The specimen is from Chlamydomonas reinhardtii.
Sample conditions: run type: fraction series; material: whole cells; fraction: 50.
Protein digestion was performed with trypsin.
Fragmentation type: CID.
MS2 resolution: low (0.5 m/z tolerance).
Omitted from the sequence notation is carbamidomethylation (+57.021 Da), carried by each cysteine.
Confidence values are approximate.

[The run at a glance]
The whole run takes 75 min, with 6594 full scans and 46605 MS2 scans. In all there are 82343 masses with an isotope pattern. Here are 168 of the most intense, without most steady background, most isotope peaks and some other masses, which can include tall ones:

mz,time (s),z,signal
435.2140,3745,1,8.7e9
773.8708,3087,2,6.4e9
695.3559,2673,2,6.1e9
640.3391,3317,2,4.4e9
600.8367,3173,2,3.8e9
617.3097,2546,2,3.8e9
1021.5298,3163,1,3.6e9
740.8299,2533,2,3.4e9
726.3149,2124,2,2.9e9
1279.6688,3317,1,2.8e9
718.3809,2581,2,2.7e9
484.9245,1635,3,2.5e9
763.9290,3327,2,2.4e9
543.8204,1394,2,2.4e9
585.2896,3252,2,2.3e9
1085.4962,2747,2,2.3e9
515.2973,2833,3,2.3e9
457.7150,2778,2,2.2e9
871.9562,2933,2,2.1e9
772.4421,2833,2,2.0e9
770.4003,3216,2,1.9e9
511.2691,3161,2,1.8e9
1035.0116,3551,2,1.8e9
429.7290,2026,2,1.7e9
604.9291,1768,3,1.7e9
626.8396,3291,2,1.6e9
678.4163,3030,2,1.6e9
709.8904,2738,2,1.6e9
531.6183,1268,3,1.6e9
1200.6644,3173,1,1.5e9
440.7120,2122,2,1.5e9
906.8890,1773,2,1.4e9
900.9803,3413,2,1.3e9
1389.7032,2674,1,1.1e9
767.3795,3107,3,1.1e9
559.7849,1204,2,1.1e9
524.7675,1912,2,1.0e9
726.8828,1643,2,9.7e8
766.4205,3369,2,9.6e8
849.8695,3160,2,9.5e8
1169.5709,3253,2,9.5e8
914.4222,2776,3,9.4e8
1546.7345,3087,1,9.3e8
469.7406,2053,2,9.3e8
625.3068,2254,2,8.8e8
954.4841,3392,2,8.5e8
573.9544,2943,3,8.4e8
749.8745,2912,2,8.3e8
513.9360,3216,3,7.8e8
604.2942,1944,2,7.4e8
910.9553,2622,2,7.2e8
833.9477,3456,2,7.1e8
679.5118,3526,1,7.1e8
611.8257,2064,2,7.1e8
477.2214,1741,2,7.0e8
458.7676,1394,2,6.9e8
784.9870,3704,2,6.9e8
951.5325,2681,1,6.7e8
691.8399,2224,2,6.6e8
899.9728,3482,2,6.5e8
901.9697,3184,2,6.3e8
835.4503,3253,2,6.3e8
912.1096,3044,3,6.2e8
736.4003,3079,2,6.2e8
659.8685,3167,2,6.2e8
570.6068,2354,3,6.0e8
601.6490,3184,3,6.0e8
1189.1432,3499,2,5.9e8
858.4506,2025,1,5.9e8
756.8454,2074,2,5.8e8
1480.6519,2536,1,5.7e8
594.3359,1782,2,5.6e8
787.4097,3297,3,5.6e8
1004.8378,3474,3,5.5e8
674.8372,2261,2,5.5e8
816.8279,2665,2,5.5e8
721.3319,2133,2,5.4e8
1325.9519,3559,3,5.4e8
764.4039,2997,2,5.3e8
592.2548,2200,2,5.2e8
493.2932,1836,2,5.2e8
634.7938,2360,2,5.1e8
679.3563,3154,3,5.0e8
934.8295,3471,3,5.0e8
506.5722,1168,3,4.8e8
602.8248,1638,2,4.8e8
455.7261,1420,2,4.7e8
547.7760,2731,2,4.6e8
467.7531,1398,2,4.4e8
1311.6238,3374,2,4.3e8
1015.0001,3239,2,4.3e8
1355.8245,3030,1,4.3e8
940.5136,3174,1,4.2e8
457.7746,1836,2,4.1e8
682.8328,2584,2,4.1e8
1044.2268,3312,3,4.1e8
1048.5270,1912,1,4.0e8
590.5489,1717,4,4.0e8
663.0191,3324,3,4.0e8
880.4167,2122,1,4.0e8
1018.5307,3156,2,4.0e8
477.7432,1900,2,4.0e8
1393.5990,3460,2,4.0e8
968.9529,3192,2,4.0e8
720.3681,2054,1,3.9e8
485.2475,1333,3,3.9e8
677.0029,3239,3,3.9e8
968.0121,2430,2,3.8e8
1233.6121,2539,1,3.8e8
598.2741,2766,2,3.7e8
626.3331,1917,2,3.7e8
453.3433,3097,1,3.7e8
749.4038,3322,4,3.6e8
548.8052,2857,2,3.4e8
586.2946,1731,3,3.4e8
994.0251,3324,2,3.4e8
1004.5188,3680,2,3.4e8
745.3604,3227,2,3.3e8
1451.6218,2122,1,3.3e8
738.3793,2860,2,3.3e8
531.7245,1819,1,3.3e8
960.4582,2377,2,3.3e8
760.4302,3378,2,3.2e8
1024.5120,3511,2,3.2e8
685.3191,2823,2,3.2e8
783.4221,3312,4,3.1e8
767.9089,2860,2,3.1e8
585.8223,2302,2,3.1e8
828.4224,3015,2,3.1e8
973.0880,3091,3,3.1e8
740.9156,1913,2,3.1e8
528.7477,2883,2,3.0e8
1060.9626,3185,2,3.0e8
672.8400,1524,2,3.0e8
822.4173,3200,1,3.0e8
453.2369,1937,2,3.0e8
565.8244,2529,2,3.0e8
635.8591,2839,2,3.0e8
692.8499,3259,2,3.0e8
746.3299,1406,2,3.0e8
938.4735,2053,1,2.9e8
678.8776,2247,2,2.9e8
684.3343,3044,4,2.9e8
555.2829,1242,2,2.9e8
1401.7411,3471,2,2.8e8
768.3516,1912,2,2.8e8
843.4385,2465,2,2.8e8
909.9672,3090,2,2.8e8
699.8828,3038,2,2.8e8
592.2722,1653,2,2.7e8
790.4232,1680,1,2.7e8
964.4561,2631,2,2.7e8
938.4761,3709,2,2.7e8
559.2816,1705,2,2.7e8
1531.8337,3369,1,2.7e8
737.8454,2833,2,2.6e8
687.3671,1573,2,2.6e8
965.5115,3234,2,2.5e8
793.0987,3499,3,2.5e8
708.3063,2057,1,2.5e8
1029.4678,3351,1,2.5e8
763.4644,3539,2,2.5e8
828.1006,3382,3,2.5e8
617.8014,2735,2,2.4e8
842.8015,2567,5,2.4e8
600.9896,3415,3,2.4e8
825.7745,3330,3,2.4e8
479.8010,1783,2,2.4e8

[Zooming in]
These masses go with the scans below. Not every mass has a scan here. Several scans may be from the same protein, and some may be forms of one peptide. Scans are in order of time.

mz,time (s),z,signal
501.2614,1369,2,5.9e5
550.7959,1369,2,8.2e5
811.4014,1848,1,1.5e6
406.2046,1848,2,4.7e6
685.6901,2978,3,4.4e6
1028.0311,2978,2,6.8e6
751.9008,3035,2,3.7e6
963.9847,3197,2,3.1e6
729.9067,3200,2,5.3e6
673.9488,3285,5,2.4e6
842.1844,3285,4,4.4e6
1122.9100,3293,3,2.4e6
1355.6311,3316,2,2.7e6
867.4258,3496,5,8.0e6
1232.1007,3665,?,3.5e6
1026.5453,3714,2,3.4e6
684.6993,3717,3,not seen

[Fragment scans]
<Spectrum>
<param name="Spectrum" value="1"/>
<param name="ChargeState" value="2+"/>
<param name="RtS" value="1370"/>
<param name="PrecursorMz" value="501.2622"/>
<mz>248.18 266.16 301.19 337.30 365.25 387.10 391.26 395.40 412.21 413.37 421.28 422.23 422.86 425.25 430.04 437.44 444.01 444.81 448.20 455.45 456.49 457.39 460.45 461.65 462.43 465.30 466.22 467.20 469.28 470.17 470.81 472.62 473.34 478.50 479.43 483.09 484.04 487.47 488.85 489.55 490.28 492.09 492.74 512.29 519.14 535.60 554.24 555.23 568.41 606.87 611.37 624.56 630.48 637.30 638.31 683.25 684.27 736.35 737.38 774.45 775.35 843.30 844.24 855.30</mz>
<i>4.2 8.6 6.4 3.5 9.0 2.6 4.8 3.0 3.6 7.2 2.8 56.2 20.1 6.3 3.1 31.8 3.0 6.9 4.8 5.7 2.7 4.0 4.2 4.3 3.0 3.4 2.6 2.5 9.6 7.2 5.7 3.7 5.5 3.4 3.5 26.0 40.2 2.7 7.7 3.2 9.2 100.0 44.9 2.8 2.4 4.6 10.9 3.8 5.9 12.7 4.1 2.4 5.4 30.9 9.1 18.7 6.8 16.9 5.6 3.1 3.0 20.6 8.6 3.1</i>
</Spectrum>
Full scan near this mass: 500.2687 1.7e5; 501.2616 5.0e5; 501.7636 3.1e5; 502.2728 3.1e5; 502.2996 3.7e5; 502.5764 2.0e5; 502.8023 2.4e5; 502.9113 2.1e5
Top hit: GAHVFVSER
Probability: 99%
Runners-up: nothing close
Fragment ions:
- 248.18: b3-H2O
- 266.16: b3
- 365.25: b4
- 391.26: y3
- 437.44: y7 2+
- 490.28: y4
- 492.09: prec-H2O 2+
- 512.29: b5
- 611.37: b6
- 637.30: y5
- 638.31: y5 iso1
- 736.35: y6
- 737.38: y6 iso1

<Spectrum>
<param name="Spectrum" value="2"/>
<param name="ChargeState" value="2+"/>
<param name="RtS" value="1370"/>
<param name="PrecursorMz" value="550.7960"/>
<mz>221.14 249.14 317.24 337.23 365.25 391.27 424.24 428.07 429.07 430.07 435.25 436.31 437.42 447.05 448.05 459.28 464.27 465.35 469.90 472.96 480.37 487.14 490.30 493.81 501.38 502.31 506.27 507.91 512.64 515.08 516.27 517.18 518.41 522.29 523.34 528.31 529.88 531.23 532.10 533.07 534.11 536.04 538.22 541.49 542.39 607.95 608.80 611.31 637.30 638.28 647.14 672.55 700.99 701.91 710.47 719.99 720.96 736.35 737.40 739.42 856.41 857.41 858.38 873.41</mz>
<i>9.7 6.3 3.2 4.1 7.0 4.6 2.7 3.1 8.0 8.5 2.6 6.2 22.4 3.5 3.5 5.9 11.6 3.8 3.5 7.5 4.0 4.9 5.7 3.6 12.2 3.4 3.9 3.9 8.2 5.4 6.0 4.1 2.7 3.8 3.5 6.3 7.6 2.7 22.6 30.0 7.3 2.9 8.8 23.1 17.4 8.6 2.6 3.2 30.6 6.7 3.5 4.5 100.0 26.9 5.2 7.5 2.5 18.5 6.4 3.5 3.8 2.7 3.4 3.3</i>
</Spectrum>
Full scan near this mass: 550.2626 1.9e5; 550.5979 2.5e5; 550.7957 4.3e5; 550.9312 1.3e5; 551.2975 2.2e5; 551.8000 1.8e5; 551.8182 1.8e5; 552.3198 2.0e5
Compared with scan 1, the neutral mass is about 99.07 Da heavier. The two peak together, so the shorter may have broken off the longer in the ion source. Shared peaks include scan 1's y3, y4, y5, y6 and y7 2+. Moved by the same mass: scan 1's b3 to 365.25 (b4 here), b4 to 464.27 (b5 here), b5 to 611.31 (b6 here), b6 to 710.47 (b7 here).
Top hit: VGAHVFVSER
Probability: 99%
Runners-up: nothing close
Fragment ions:
- 337.23: a4
- 365.25: b4
- 391.27: y3
- 437.42: y7 2+
- 464.27: b5
- 465.35: b5 iso1
- 490.30: y4
- 501.38: y9 2+
- 611.31: b6
- 637.30: y5
- 638.28: y5 iso1
- 710.47: b7
- 736.35: y6
- 737.40: y6 iso1
- 856.41: y7-NH3
- 873.41: y7

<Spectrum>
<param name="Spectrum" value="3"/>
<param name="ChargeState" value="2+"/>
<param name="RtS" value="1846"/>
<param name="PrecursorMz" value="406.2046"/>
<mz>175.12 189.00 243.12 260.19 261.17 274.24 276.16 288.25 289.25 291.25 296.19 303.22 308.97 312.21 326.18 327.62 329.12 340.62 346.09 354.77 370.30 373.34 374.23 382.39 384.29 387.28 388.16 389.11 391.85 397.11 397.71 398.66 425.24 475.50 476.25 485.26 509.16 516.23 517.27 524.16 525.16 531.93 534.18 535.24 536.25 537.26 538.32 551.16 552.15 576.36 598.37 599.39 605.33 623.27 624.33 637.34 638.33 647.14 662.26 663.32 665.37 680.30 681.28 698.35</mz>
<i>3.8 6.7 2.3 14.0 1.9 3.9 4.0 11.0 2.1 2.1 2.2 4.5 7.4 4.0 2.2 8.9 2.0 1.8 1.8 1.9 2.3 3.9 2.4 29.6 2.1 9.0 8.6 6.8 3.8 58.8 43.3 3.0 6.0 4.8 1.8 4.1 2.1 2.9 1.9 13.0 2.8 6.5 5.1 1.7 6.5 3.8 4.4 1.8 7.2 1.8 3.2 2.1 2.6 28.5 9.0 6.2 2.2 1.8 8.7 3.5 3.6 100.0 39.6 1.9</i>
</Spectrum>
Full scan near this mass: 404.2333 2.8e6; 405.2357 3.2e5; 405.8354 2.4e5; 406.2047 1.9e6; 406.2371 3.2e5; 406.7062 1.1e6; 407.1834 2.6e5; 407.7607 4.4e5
Top hit: MGSFELK
Probability: 99%
Runners-up: nothing close
Fragment ions:
- 189.00: b2
- 243.12: y2-NH3
- 260.19: y2
- 276.16: b3
- 397.11: prec-H2O 2+
- 524.16: a5
- 534.18: b5-H2O
- 535.24: b5-H2O iso1
- 536.25: y4
- 552.15: b5
- 605.33: y5-H2O
- 623.27: y5
- 624.33: y5 iso1
- 662.26: y6-H2O
- 665.37: b6
- 680.30: y6
- 681.28: y6 iso1

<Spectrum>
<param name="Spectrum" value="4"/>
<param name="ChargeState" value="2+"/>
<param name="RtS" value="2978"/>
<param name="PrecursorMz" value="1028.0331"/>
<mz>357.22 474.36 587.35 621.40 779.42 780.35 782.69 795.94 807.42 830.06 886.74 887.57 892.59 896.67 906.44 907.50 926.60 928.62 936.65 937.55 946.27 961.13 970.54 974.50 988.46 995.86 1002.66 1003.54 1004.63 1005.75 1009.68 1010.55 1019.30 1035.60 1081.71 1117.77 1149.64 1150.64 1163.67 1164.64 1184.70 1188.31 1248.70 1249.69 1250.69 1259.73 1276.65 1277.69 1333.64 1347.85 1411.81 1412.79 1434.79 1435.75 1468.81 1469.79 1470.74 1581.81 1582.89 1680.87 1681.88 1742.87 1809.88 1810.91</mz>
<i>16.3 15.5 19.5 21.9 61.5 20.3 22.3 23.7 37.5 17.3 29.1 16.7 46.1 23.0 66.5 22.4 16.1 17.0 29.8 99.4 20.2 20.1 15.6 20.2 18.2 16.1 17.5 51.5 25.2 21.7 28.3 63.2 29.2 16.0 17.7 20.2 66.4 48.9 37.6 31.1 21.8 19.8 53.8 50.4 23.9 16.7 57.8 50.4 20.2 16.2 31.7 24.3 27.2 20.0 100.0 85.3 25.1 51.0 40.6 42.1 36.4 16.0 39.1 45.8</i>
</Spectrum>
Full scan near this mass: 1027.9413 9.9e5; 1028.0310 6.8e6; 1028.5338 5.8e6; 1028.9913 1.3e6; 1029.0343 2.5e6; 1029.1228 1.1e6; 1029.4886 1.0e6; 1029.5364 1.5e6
Top hit: KGQCIGYVEQLGTFVEVK
Probability: 99%
Runners-up: nothing close
Fragment ions:
- 357.22: y3-H2O
- 474.36: y4
- 587.35: b5
- 621.40: y5
- 779.42: y7
- 780.35: y7 iso1
- 807.42: b7
- 892.59: y8
- 906.44: b8
- 907.50: b8 iso1
- 926.60: y16-H2O 2+
- 1002.66: y9-H2O
- 1003.54: y9-NH3
- 1004.63: y9-NH3 iso1
- 1019.30: prec-H2O 2+
- 1035.60: b9
- 1149.64: y10
- 1150.64: y10 iso1
- 1163.67: b10
- 1164.64: b10 iso1
- 1248.70: y11
- 1249.69: y11 iso1
- 1259.73: b11-NH3
- 1276.65: b11
- 1277.69: b11 iso1
- 1333.64: b12
- 1411.81: y12
- 1412.79: y12 iso1
- 1434.79: b13
- 1435.75: b13 iso1
- 1468.81: y13
- 1469.79: y13 iso1
- 1581.81: y14 or b14
- 1680.87: b15
- 1681.88: b15 iso1
- 1809.88: b16
- 1810.91: b16 iso1

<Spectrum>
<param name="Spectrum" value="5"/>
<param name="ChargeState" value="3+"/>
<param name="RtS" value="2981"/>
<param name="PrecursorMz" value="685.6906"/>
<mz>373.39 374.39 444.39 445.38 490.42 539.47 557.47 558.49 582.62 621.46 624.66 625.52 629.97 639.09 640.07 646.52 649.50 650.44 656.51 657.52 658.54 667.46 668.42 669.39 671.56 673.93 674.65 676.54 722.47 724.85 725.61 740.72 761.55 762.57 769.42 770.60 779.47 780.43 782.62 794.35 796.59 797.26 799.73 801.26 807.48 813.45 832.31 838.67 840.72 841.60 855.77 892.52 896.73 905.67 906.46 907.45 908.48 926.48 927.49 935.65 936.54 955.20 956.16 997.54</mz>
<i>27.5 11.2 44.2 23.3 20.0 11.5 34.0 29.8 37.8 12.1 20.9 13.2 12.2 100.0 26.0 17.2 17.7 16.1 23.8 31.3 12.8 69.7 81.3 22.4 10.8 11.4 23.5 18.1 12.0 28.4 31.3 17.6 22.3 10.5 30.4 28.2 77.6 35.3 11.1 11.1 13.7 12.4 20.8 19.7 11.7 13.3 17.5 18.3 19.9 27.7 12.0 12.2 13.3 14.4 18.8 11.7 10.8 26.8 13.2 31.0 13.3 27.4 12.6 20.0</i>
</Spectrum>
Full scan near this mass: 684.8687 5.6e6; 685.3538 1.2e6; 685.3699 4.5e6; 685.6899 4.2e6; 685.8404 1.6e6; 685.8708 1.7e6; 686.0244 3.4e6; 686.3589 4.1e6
The same neutral mass as scan 4, at another charge and at about the same time. Shared peaks include that scan's b7, b8, y5, y7 and y8.
Top hit: KGQCIGYVEQLGTFVEVK
Probability: 99%
Runners-up: nothing close
Fragment ions:
- 582.62: b10 2+
- 621.46: y5
- 639.09: b11 2+
- 667.46: b12 2+
- 722.47: y6
- 779.47: y7
- 780.43: y7 iso1
- 807.48: b7
- 892.52: y8
- 905.67: b16 2+
- 906.46: b8
- 907.45: b8 iso1
- 935.65: y16 2+
- 955.20: b17 2+ or y17-H2O 2+

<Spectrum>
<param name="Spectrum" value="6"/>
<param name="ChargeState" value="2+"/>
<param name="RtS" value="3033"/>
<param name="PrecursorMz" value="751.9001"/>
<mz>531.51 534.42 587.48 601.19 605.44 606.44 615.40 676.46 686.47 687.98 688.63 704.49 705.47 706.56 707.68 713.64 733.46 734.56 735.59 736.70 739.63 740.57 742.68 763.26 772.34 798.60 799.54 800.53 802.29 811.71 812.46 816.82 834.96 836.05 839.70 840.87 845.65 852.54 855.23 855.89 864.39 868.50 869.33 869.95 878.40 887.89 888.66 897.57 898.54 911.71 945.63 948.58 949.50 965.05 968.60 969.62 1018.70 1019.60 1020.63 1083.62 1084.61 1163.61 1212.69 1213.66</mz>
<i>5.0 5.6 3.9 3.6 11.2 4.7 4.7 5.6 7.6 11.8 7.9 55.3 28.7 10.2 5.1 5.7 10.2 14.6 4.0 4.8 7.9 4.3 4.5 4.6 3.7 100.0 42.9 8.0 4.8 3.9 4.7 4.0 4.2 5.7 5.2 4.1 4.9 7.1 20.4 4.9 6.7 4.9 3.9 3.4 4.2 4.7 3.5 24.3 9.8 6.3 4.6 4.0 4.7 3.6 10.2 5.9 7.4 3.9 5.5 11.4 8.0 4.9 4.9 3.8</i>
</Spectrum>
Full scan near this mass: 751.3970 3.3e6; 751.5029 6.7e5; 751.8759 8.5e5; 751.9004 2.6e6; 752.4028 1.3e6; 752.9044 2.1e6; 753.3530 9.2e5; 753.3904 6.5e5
Top hit: AFAEDAVPAVLEAAK with an M+1 precursor
Probability: 99%
Runners-up: nothing close
Fragment ions:
- 605.44: b6
- 606.44: b6 iso1
- 704.49: b7
- 705.47: b7 iso1
- 798.60: y8
- 799.54: y8 iso1
- 897.57: y9
- 898.54: y9 iso1
- 968.60: y10
- 969.62: y10 iso1
- 1083.62: y11
- 1084.61: b11
- 1212.69: y12
- 1213.66: b12

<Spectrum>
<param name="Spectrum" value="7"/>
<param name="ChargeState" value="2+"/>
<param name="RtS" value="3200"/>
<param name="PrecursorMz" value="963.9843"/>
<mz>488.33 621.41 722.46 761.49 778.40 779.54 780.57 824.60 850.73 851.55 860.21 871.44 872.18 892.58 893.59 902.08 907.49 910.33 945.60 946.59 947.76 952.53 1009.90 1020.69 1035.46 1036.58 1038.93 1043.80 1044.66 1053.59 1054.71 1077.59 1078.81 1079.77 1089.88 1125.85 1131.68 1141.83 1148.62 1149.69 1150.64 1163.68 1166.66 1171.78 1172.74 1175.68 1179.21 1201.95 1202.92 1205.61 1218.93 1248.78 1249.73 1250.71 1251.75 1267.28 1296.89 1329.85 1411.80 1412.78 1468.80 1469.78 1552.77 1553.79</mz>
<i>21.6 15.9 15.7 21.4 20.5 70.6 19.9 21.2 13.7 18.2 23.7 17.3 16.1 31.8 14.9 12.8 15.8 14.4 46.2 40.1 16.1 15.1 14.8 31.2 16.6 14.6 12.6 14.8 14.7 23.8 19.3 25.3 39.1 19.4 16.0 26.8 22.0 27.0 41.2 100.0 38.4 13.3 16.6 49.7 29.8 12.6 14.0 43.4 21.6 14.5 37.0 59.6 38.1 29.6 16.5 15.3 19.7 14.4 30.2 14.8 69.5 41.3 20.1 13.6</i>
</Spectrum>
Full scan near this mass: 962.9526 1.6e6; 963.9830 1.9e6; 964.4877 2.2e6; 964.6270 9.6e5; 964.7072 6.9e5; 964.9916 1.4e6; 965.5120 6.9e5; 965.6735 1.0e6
Relative to scan 5, the neutral mass is about 128.10 Da lighter. Recurring here: that scan's y5, y6, y7 and y8. Moved by the same mass, divided by the ion's charge: that scan's b8 to 778.40 (b7 here), y16 2+ to 871.44 (y15 2+ here).
Top hit: GQCIGYVEQLGTFVEVK
Probability: 99%
Runners-up: nothing close
Fragment ions:
- 488.33: a5
- 621.41: y5
- 722.46: y6
- 761.49: y7-H2O or b7-NH3
- 778.40: b7
- 779.54: y7
- 780.57: y7 iso1
- 871.44: y15 2+
- 892.58: y8
- 893.59: y8 iso1
- 907.49: b8
- 1020.69: y9
- 1035.46: b9
- 1131.68: y10-H2O
- 1148.62: b10
- 1149.69: y10
- 1150.64: y10 iso1
- 1205.61: b11
- 1248.78: y11
- 1249.73: y11 iso1
- 1411.80: y12
- 1412.78: y12 iso1
- 1468.80: y13
- 1469.78: y13 iso1
- 1552.77: b14
- 1553.79: b14 iso1

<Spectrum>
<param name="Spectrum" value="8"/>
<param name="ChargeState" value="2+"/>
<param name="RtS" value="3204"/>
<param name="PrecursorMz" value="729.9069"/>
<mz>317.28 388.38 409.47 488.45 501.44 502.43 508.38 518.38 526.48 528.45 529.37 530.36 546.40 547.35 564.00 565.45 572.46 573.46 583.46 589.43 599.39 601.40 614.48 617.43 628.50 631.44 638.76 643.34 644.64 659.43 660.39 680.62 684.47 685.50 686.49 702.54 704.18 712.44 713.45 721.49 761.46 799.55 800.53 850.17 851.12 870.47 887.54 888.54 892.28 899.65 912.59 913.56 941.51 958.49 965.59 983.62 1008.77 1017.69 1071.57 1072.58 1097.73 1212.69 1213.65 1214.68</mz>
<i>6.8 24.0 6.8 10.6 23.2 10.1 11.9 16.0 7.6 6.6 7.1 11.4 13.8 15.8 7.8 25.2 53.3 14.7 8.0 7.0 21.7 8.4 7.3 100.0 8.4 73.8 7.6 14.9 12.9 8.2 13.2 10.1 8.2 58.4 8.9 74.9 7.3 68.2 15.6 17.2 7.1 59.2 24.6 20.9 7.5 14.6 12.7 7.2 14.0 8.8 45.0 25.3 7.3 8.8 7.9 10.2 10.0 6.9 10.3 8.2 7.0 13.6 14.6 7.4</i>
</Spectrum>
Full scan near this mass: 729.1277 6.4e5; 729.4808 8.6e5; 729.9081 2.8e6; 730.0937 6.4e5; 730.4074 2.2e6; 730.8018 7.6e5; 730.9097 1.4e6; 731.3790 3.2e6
Top hit: VFDNAINIAIAAAR
Probability: 99%
Runners-up: nothing close
Fragment ions:
- 317.28: y3
- 388.38: y4
- 501.44: y5
- 502.43: y5 iso1
- 529.37: b5-H2O
- 530.36: b5-NH3
- 547.35: b5
- 572.46: y6
- 573.46: y6 iso1
- 643.34: b6-NH3
- 660.39: b6
- 680.62: y13 2+
- 685.50: y7
- 686.49: y7 iso1
- 799.55: y8
- 800.53: y8 iso1
- 870.47: b8-NH3
- 887.54: b8
- 888.54: b8 iso1
- 912.59: y9
- 913.56: y9 iso1
- 941.51: b9-NH3
- 958.49: b9
- 965.59: y10-H2O
- 983.62: y10
- 1071.57: b10
- 1072.58: b10 iso1
- 1097.73: y11
- 1212.69: y12
- 1213.65: b12
- 1214.68: b12 iso1

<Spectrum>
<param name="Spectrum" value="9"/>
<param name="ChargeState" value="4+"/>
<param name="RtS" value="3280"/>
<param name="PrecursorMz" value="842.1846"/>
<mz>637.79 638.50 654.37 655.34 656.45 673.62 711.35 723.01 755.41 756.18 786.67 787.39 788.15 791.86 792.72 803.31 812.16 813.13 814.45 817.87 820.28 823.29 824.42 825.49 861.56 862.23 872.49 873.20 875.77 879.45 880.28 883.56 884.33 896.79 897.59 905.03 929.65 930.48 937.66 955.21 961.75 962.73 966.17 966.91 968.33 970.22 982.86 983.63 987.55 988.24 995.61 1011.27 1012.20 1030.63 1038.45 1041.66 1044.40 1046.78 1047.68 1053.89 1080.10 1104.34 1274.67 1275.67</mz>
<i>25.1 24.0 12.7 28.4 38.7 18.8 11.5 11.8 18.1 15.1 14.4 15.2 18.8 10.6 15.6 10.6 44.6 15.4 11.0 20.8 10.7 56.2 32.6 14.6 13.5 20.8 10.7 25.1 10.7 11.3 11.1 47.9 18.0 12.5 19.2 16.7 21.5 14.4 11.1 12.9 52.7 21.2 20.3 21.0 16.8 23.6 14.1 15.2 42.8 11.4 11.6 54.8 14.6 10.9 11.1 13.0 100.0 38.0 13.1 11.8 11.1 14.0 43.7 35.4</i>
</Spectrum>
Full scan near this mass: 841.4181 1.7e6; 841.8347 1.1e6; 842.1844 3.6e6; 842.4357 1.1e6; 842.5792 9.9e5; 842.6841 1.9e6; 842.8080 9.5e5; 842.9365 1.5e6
Top hit: VHVEDGKPVEYQQLVAEVAPFFGGHIIGDSK
Probability: 99%
Runners-up: nothing close
Fragment ions:
- 755.41: b13 2+
- 787.39: y15 2+
- 812.16: b14 2+
- 823.29: y16 2+
- 861.56: b15 2+
- 872.49: y17 2+
- 883.56: y9
- 961.75: b17 2+ or b9
- 1011.27: b18 2+ or y28 3+
- 1030.63: y10
- 1046.78: b19 2+
- 1274.67: y12
- 1275.67: y12 iso1

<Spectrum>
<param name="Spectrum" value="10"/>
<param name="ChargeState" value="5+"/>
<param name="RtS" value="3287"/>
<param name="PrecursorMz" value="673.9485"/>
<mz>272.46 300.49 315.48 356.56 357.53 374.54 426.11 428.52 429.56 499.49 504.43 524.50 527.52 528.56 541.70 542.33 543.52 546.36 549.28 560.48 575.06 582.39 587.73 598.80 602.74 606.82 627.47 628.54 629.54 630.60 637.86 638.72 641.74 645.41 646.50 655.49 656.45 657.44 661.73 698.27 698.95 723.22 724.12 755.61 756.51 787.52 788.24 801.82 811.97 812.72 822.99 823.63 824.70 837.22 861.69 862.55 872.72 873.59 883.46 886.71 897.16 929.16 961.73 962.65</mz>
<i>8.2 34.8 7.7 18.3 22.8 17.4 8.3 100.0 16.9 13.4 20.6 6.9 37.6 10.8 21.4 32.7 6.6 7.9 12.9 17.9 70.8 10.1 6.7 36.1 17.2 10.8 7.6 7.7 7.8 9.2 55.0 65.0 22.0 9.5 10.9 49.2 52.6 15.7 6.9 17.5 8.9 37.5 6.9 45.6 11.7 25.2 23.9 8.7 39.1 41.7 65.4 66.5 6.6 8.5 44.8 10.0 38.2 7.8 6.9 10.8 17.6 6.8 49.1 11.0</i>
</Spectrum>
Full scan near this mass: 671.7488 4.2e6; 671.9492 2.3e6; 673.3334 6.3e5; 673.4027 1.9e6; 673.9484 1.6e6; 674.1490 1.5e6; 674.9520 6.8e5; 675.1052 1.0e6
The same neutral mass as scan 9, in a different charge state and at about the same time. The peaks in common include that scan's b13 2+, b14 2+, b15 2+, y9, y15 2+, y16 2+ and y17 2+.
Top hit: VHVEDGKPVEYQQLVAEVAPFFGGHIIGDSK
Probability: 90%
Runners-up: nothing close
Fragment ions:
- 549.28: y16 3+
- 627.47: b11 2+
- 637.86: y12 2+
- 698.27: b19 3+
- 755.61: b13 2+
- 787.52: y15 2+
- 811.97: b14 2+
- 822.99: y16 2+
- 861.69: b15 2+
- 872.72: y17 2+
- 883.46: y9
- 897.16: b16 2+
- 929.16: y18 2+
- 961.73: b17 2+

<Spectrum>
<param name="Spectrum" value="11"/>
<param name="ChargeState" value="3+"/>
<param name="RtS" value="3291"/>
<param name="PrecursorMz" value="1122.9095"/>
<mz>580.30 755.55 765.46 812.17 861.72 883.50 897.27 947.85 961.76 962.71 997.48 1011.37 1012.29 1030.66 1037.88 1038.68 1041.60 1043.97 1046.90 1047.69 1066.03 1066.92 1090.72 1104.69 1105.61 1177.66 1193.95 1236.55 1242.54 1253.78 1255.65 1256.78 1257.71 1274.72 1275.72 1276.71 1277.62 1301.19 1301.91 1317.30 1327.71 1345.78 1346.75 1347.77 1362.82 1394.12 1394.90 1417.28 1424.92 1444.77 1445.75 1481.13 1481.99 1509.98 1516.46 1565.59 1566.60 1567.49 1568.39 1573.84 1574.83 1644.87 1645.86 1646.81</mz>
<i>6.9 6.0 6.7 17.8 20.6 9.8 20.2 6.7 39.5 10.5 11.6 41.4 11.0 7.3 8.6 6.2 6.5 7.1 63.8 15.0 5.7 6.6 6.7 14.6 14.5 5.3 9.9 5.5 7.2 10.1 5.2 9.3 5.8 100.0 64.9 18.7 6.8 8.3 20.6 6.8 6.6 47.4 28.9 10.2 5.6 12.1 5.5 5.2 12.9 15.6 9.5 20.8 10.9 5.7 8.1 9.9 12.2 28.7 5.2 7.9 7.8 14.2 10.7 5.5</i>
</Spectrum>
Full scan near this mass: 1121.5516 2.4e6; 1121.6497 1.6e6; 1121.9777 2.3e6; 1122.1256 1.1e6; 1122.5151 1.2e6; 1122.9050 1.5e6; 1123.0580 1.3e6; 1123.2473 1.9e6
Top hit: VHVEDGKPVEYQ[+0.9840]QLVAEVAPFFGGHIIGDSK
Probability: 40%
Runners-up: VHVEDGKPVEYQQ[+0.9840]LVAEVAPFFGGHIIGDSK (35%); VHVEDGKPVEYQQLVAEVAPFFGGHIIGDSK with an M+1 precursor (15%)
Fragment ions under the best match:
- 580.30: b5
- 765.46: b7
- 883.50: y9
- 961.76: b17 2+ or b9
- 1011.37: y28 3+ or b18 2+
- 1030.66: y10
- 1046.90: b19 2+
- 1090.72: b10
- 1177.66: y11
- 1236.55: b11-NH3
- 1242.54: b22 2+
- 1256.78: y12-H2O
- 1274.72: y12
- 1275.72: y12 iso1
- 1301.91: y24 2+
- 1327.71: y13-H2O
- 1345.78: y13
- 1346.75: y13 iso1
- 1394.12: y26 2+
- 1424.92: b26 2+
- 1444.77: y14
- 1445.75: y14 iso1
- 1481.13: b27 2+
- 1509.98: b28 2+
- 1516.46: y28 2+
- 1567.49: b29 2+
- 1573.84: y15
- 1574.83: y15 iso1
- 1644.87: y16
- 1645.86: y16 iso1

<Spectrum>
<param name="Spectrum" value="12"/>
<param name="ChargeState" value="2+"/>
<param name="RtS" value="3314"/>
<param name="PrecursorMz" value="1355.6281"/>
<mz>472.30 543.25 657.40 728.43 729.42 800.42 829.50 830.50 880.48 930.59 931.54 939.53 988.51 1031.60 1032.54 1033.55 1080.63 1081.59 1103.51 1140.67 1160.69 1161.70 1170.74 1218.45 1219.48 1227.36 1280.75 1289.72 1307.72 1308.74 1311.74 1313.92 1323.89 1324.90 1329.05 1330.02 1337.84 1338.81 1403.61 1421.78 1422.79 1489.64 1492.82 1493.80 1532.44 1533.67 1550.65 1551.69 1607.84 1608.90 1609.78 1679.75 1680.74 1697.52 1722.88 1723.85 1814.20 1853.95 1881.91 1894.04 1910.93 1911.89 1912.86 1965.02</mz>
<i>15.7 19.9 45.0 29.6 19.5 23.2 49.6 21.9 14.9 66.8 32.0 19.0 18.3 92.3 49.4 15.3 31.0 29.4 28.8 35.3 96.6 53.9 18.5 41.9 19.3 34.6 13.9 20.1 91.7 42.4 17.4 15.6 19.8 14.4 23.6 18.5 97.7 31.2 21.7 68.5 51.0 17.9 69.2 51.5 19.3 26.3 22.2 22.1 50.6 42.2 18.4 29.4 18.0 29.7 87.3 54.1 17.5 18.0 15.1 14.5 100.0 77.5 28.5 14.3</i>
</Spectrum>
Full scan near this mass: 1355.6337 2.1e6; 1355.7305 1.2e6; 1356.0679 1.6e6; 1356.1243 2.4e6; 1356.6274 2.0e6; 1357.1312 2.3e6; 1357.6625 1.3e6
Top hit: WALADAGDGMDDANFETTTANAAILR
Probability: 99%
Runners-up: nothing close
Fragment ions:
- 472.30: y4
- 543.25: y5
- 657.40: y6
- 728.43: y7
- 800.42: b8
- 829.50: y8
- 830.50: y8 iso1
- 930.59: y9
- 931.54: y9 iso1
- 988.51: b10
- 1031.60: y10
- 1032.54: y10 iso1
- 1103.51: b11
- 1160.69: y11
- 1161.70: y11 iso1
- 1170.74: y23 2+
- 1218.45: b12
- 1219.48: b12 iso1
- 1227.36: y24 2+
- 1289.72: y12-H2O
- 1307.72: y12
- 1308.74: y12 iso1
- 1403.61: b14
- 1421.78: y13
- 1422.79: y13 iso1
- 1492.82: y14
- 1493.80: y14 iso1
- 1533.67: b15-NH3
- 1550.65: b15
- 1551.69: b15 iso1
- 1607.84: y15
- 1608.90: y15 iso1
- 1679.75: b16
- 1680.74: b16 iso1
- 1722.88: y16
- 1723.85: y16 iso1
- 1853.95: y17
- 1881.91: b18
- 1910.93: y18
- 1911.89: y18 iso1

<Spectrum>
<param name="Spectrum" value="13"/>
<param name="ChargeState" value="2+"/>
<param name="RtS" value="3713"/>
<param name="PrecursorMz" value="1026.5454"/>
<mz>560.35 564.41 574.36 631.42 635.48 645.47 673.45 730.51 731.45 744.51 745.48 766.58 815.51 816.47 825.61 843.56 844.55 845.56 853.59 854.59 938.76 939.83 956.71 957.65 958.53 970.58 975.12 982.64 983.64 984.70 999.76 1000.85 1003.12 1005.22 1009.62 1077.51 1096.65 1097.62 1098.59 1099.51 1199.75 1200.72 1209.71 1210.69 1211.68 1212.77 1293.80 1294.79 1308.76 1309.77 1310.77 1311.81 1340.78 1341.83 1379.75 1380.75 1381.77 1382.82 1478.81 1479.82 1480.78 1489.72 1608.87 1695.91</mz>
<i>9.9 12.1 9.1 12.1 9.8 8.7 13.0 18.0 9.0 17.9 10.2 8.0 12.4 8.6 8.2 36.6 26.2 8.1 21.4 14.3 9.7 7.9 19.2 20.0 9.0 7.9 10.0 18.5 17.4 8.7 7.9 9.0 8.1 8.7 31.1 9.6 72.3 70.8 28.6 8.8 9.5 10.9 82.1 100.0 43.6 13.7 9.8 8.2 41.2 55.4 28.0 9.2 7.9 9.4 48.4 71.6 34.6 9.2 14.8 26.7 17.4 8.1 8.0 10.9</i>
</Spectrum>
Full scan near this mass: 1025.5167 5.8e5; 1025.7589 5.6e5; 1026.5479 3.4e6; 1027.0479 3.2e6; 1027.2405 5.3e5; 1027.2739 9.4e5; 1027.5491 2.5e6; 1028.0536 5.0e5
Top hit: LPFSEVAVINESMAYLLR
Probability: 99%
Runners-up: nothing close
Fragment ions:
- 564.41: y4
- 574.36: b5
- 635.48: y5
- 645.47: a6
- 673.45: b6
- 744.51: b7
- 745.48: b7 iso1
- 766.58: y6
- 815.51: a8
- 825.61: b8-H2O
- 843.56: b8
- 853.59: y7
- 854.59: y7 iso1
- 956.71: b9
- 982.64: y8
- 1096.65: y9
- 1199.75: b11
- 1209.71: y10
- 1308.76: y11
- 1379.75: y12
- 1478.81: y13

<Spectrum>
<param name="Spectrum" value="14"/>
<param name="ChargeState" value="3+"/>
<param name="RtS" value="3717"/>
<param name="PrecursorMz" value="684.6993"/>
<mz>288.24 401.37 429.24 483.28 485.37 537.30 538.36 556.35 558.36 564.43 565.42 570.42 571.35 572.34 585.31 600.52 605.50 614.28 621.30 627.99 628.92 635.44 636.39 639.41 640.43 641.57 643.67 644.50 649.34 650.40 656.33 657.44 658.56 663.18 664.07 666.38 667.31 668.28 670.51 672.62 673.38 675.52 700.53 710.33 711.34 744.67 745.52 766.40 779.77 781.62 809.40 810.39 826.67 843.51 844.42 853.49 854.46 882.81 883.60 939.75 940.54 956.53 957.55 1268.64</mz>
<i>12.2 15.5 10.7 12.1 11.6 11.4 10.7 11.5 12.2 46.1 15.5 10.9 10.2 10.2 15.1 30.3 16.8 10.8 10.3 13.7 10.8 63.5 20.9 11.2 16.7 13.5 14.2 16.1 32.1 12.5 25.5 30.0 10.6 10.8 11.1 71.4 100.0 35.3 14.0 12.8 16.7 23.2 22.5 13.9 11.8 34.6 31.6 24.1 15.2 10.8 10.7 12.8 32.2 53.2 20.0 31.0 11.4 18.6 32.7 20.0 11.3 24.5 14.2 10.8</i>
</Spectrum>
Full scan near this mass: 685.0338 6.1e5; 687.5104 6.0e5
Same neutral mass as scan 13, at another charge and at about the same time. The peaks in common include scan 13's b6, b8, b9, y4, y5, y6 and y7.
Top hit: LPFSEVAVINESMAYLLR
Probability: 99%
Runners-up: nothing close
Fragment ions:
- 288.24: y2
- 401.37: y3
- 556.35: b5-H2O
- 564.43: y4
- 565.42: y4 iso1
- 600.52: b11 2+
- 605.50: y10 2+
- 635.44: y5
- 636.39: y5 iso1
- 673.38: b6
- 700.53: b13-H2O 2+
- 744.67: b14 2+
- 766.40: y6
- 826.67: b15 2+
- 843.51: b8
- 844.42: b8 iso1
- 853.49: y7
- 854.46: y7 iso1
- 939.75: b17 2+
- 956.53: b9
- 957.55: b9 iso1
- 1268.64: b12-H2O

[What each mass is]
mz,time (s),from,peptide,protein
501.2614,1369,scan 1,GAHVFVSER,Leucine--tRNA ligase (A0A2K3DQF5)
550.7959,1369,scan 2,VGAHVFVSER,Leucine--tRNA ligase (A0A2K3DQF5)
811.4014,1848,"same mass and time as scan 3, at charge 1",MGSFELK,Lipoyl-binding domain-containing protein (A0A2K3E776)
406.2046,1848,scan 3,MGSFELK,Lipoyl-binding domain-containing protein (A0A2K3E776)
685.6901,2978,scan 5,KGQCIGYVEQLGTFVEVK,Lipoyl-binding domain-containing protein (A0A2K3E776)
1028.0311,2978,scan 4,KGQCIGYVEQLGTFVEVK,Lipoyl-binding domain-containing protein (A0A2K3E776)
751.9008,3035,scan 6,AFAEDAVPAVLEAAK with an M+1 precursor,Leucine--tRNA ligase (A0A2K3DQF5)
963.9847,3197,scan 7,GQCIGYVEQLGTFVEVK,Lipoyl-binding domain-containing protein (A0A2K3E776)
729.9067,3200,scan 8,VFDNAINIAIAAAR,Leucine--tRNA ligase (A0A2K3DQF5)
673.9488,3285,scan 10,VHVEDGKPVEYQQLVAEVAPFFGGHIIGDSK,Lipoyl-binding domain-containing protein (A0A2K3E776)
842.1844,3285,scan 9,VHVEDGKPVEYQQLVAEVAPFFGGHIIGDSK,Lipoyl-binding domain-containing protein (A0A2K3E776)
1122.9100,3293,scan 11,VHVEDGKPVEYQ[+0.9840]QLVAEVAPFFGGHIIGDSK (uncertain),Lipoyl-binding domain-containing protein (A0A2K3E776)
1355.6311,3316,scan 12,WALADAGDGMDDANFETTTANAAILR,Leucine--tRNA ligase (A0A2K3DQF5)
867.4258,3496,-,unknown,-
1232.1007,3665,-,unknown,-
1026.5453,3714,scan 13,LPFSEVAVINESMAYLLR,Leucine--tRNA ligase (A0A2K3DQF5)
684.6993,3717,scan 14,LPFSEVAVINESMAYLLR,Leucine--tRNA ligase (A0A2K3DQF5)

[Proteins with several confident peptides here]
- Scans 1, 2, 6, 8, 12, 13 and 14: 6 peptides of Leucine--tRNA ligase (CHLRE_06g293582v5, A0A2K3DQF5). These scans cover residues 131-156, 186-199, 327-336, 358-372 and 412-429 of its 482 residues.
- Scans 3, 4, 5, 7, 9, 10 and 11: 4 peptides of Lipoyl-binding domain-containing protein (CHLRE_01g037850v5, A0A2K3E776). These scans cover residues 84-90, 172-189 and 199-229 of its 231 residues.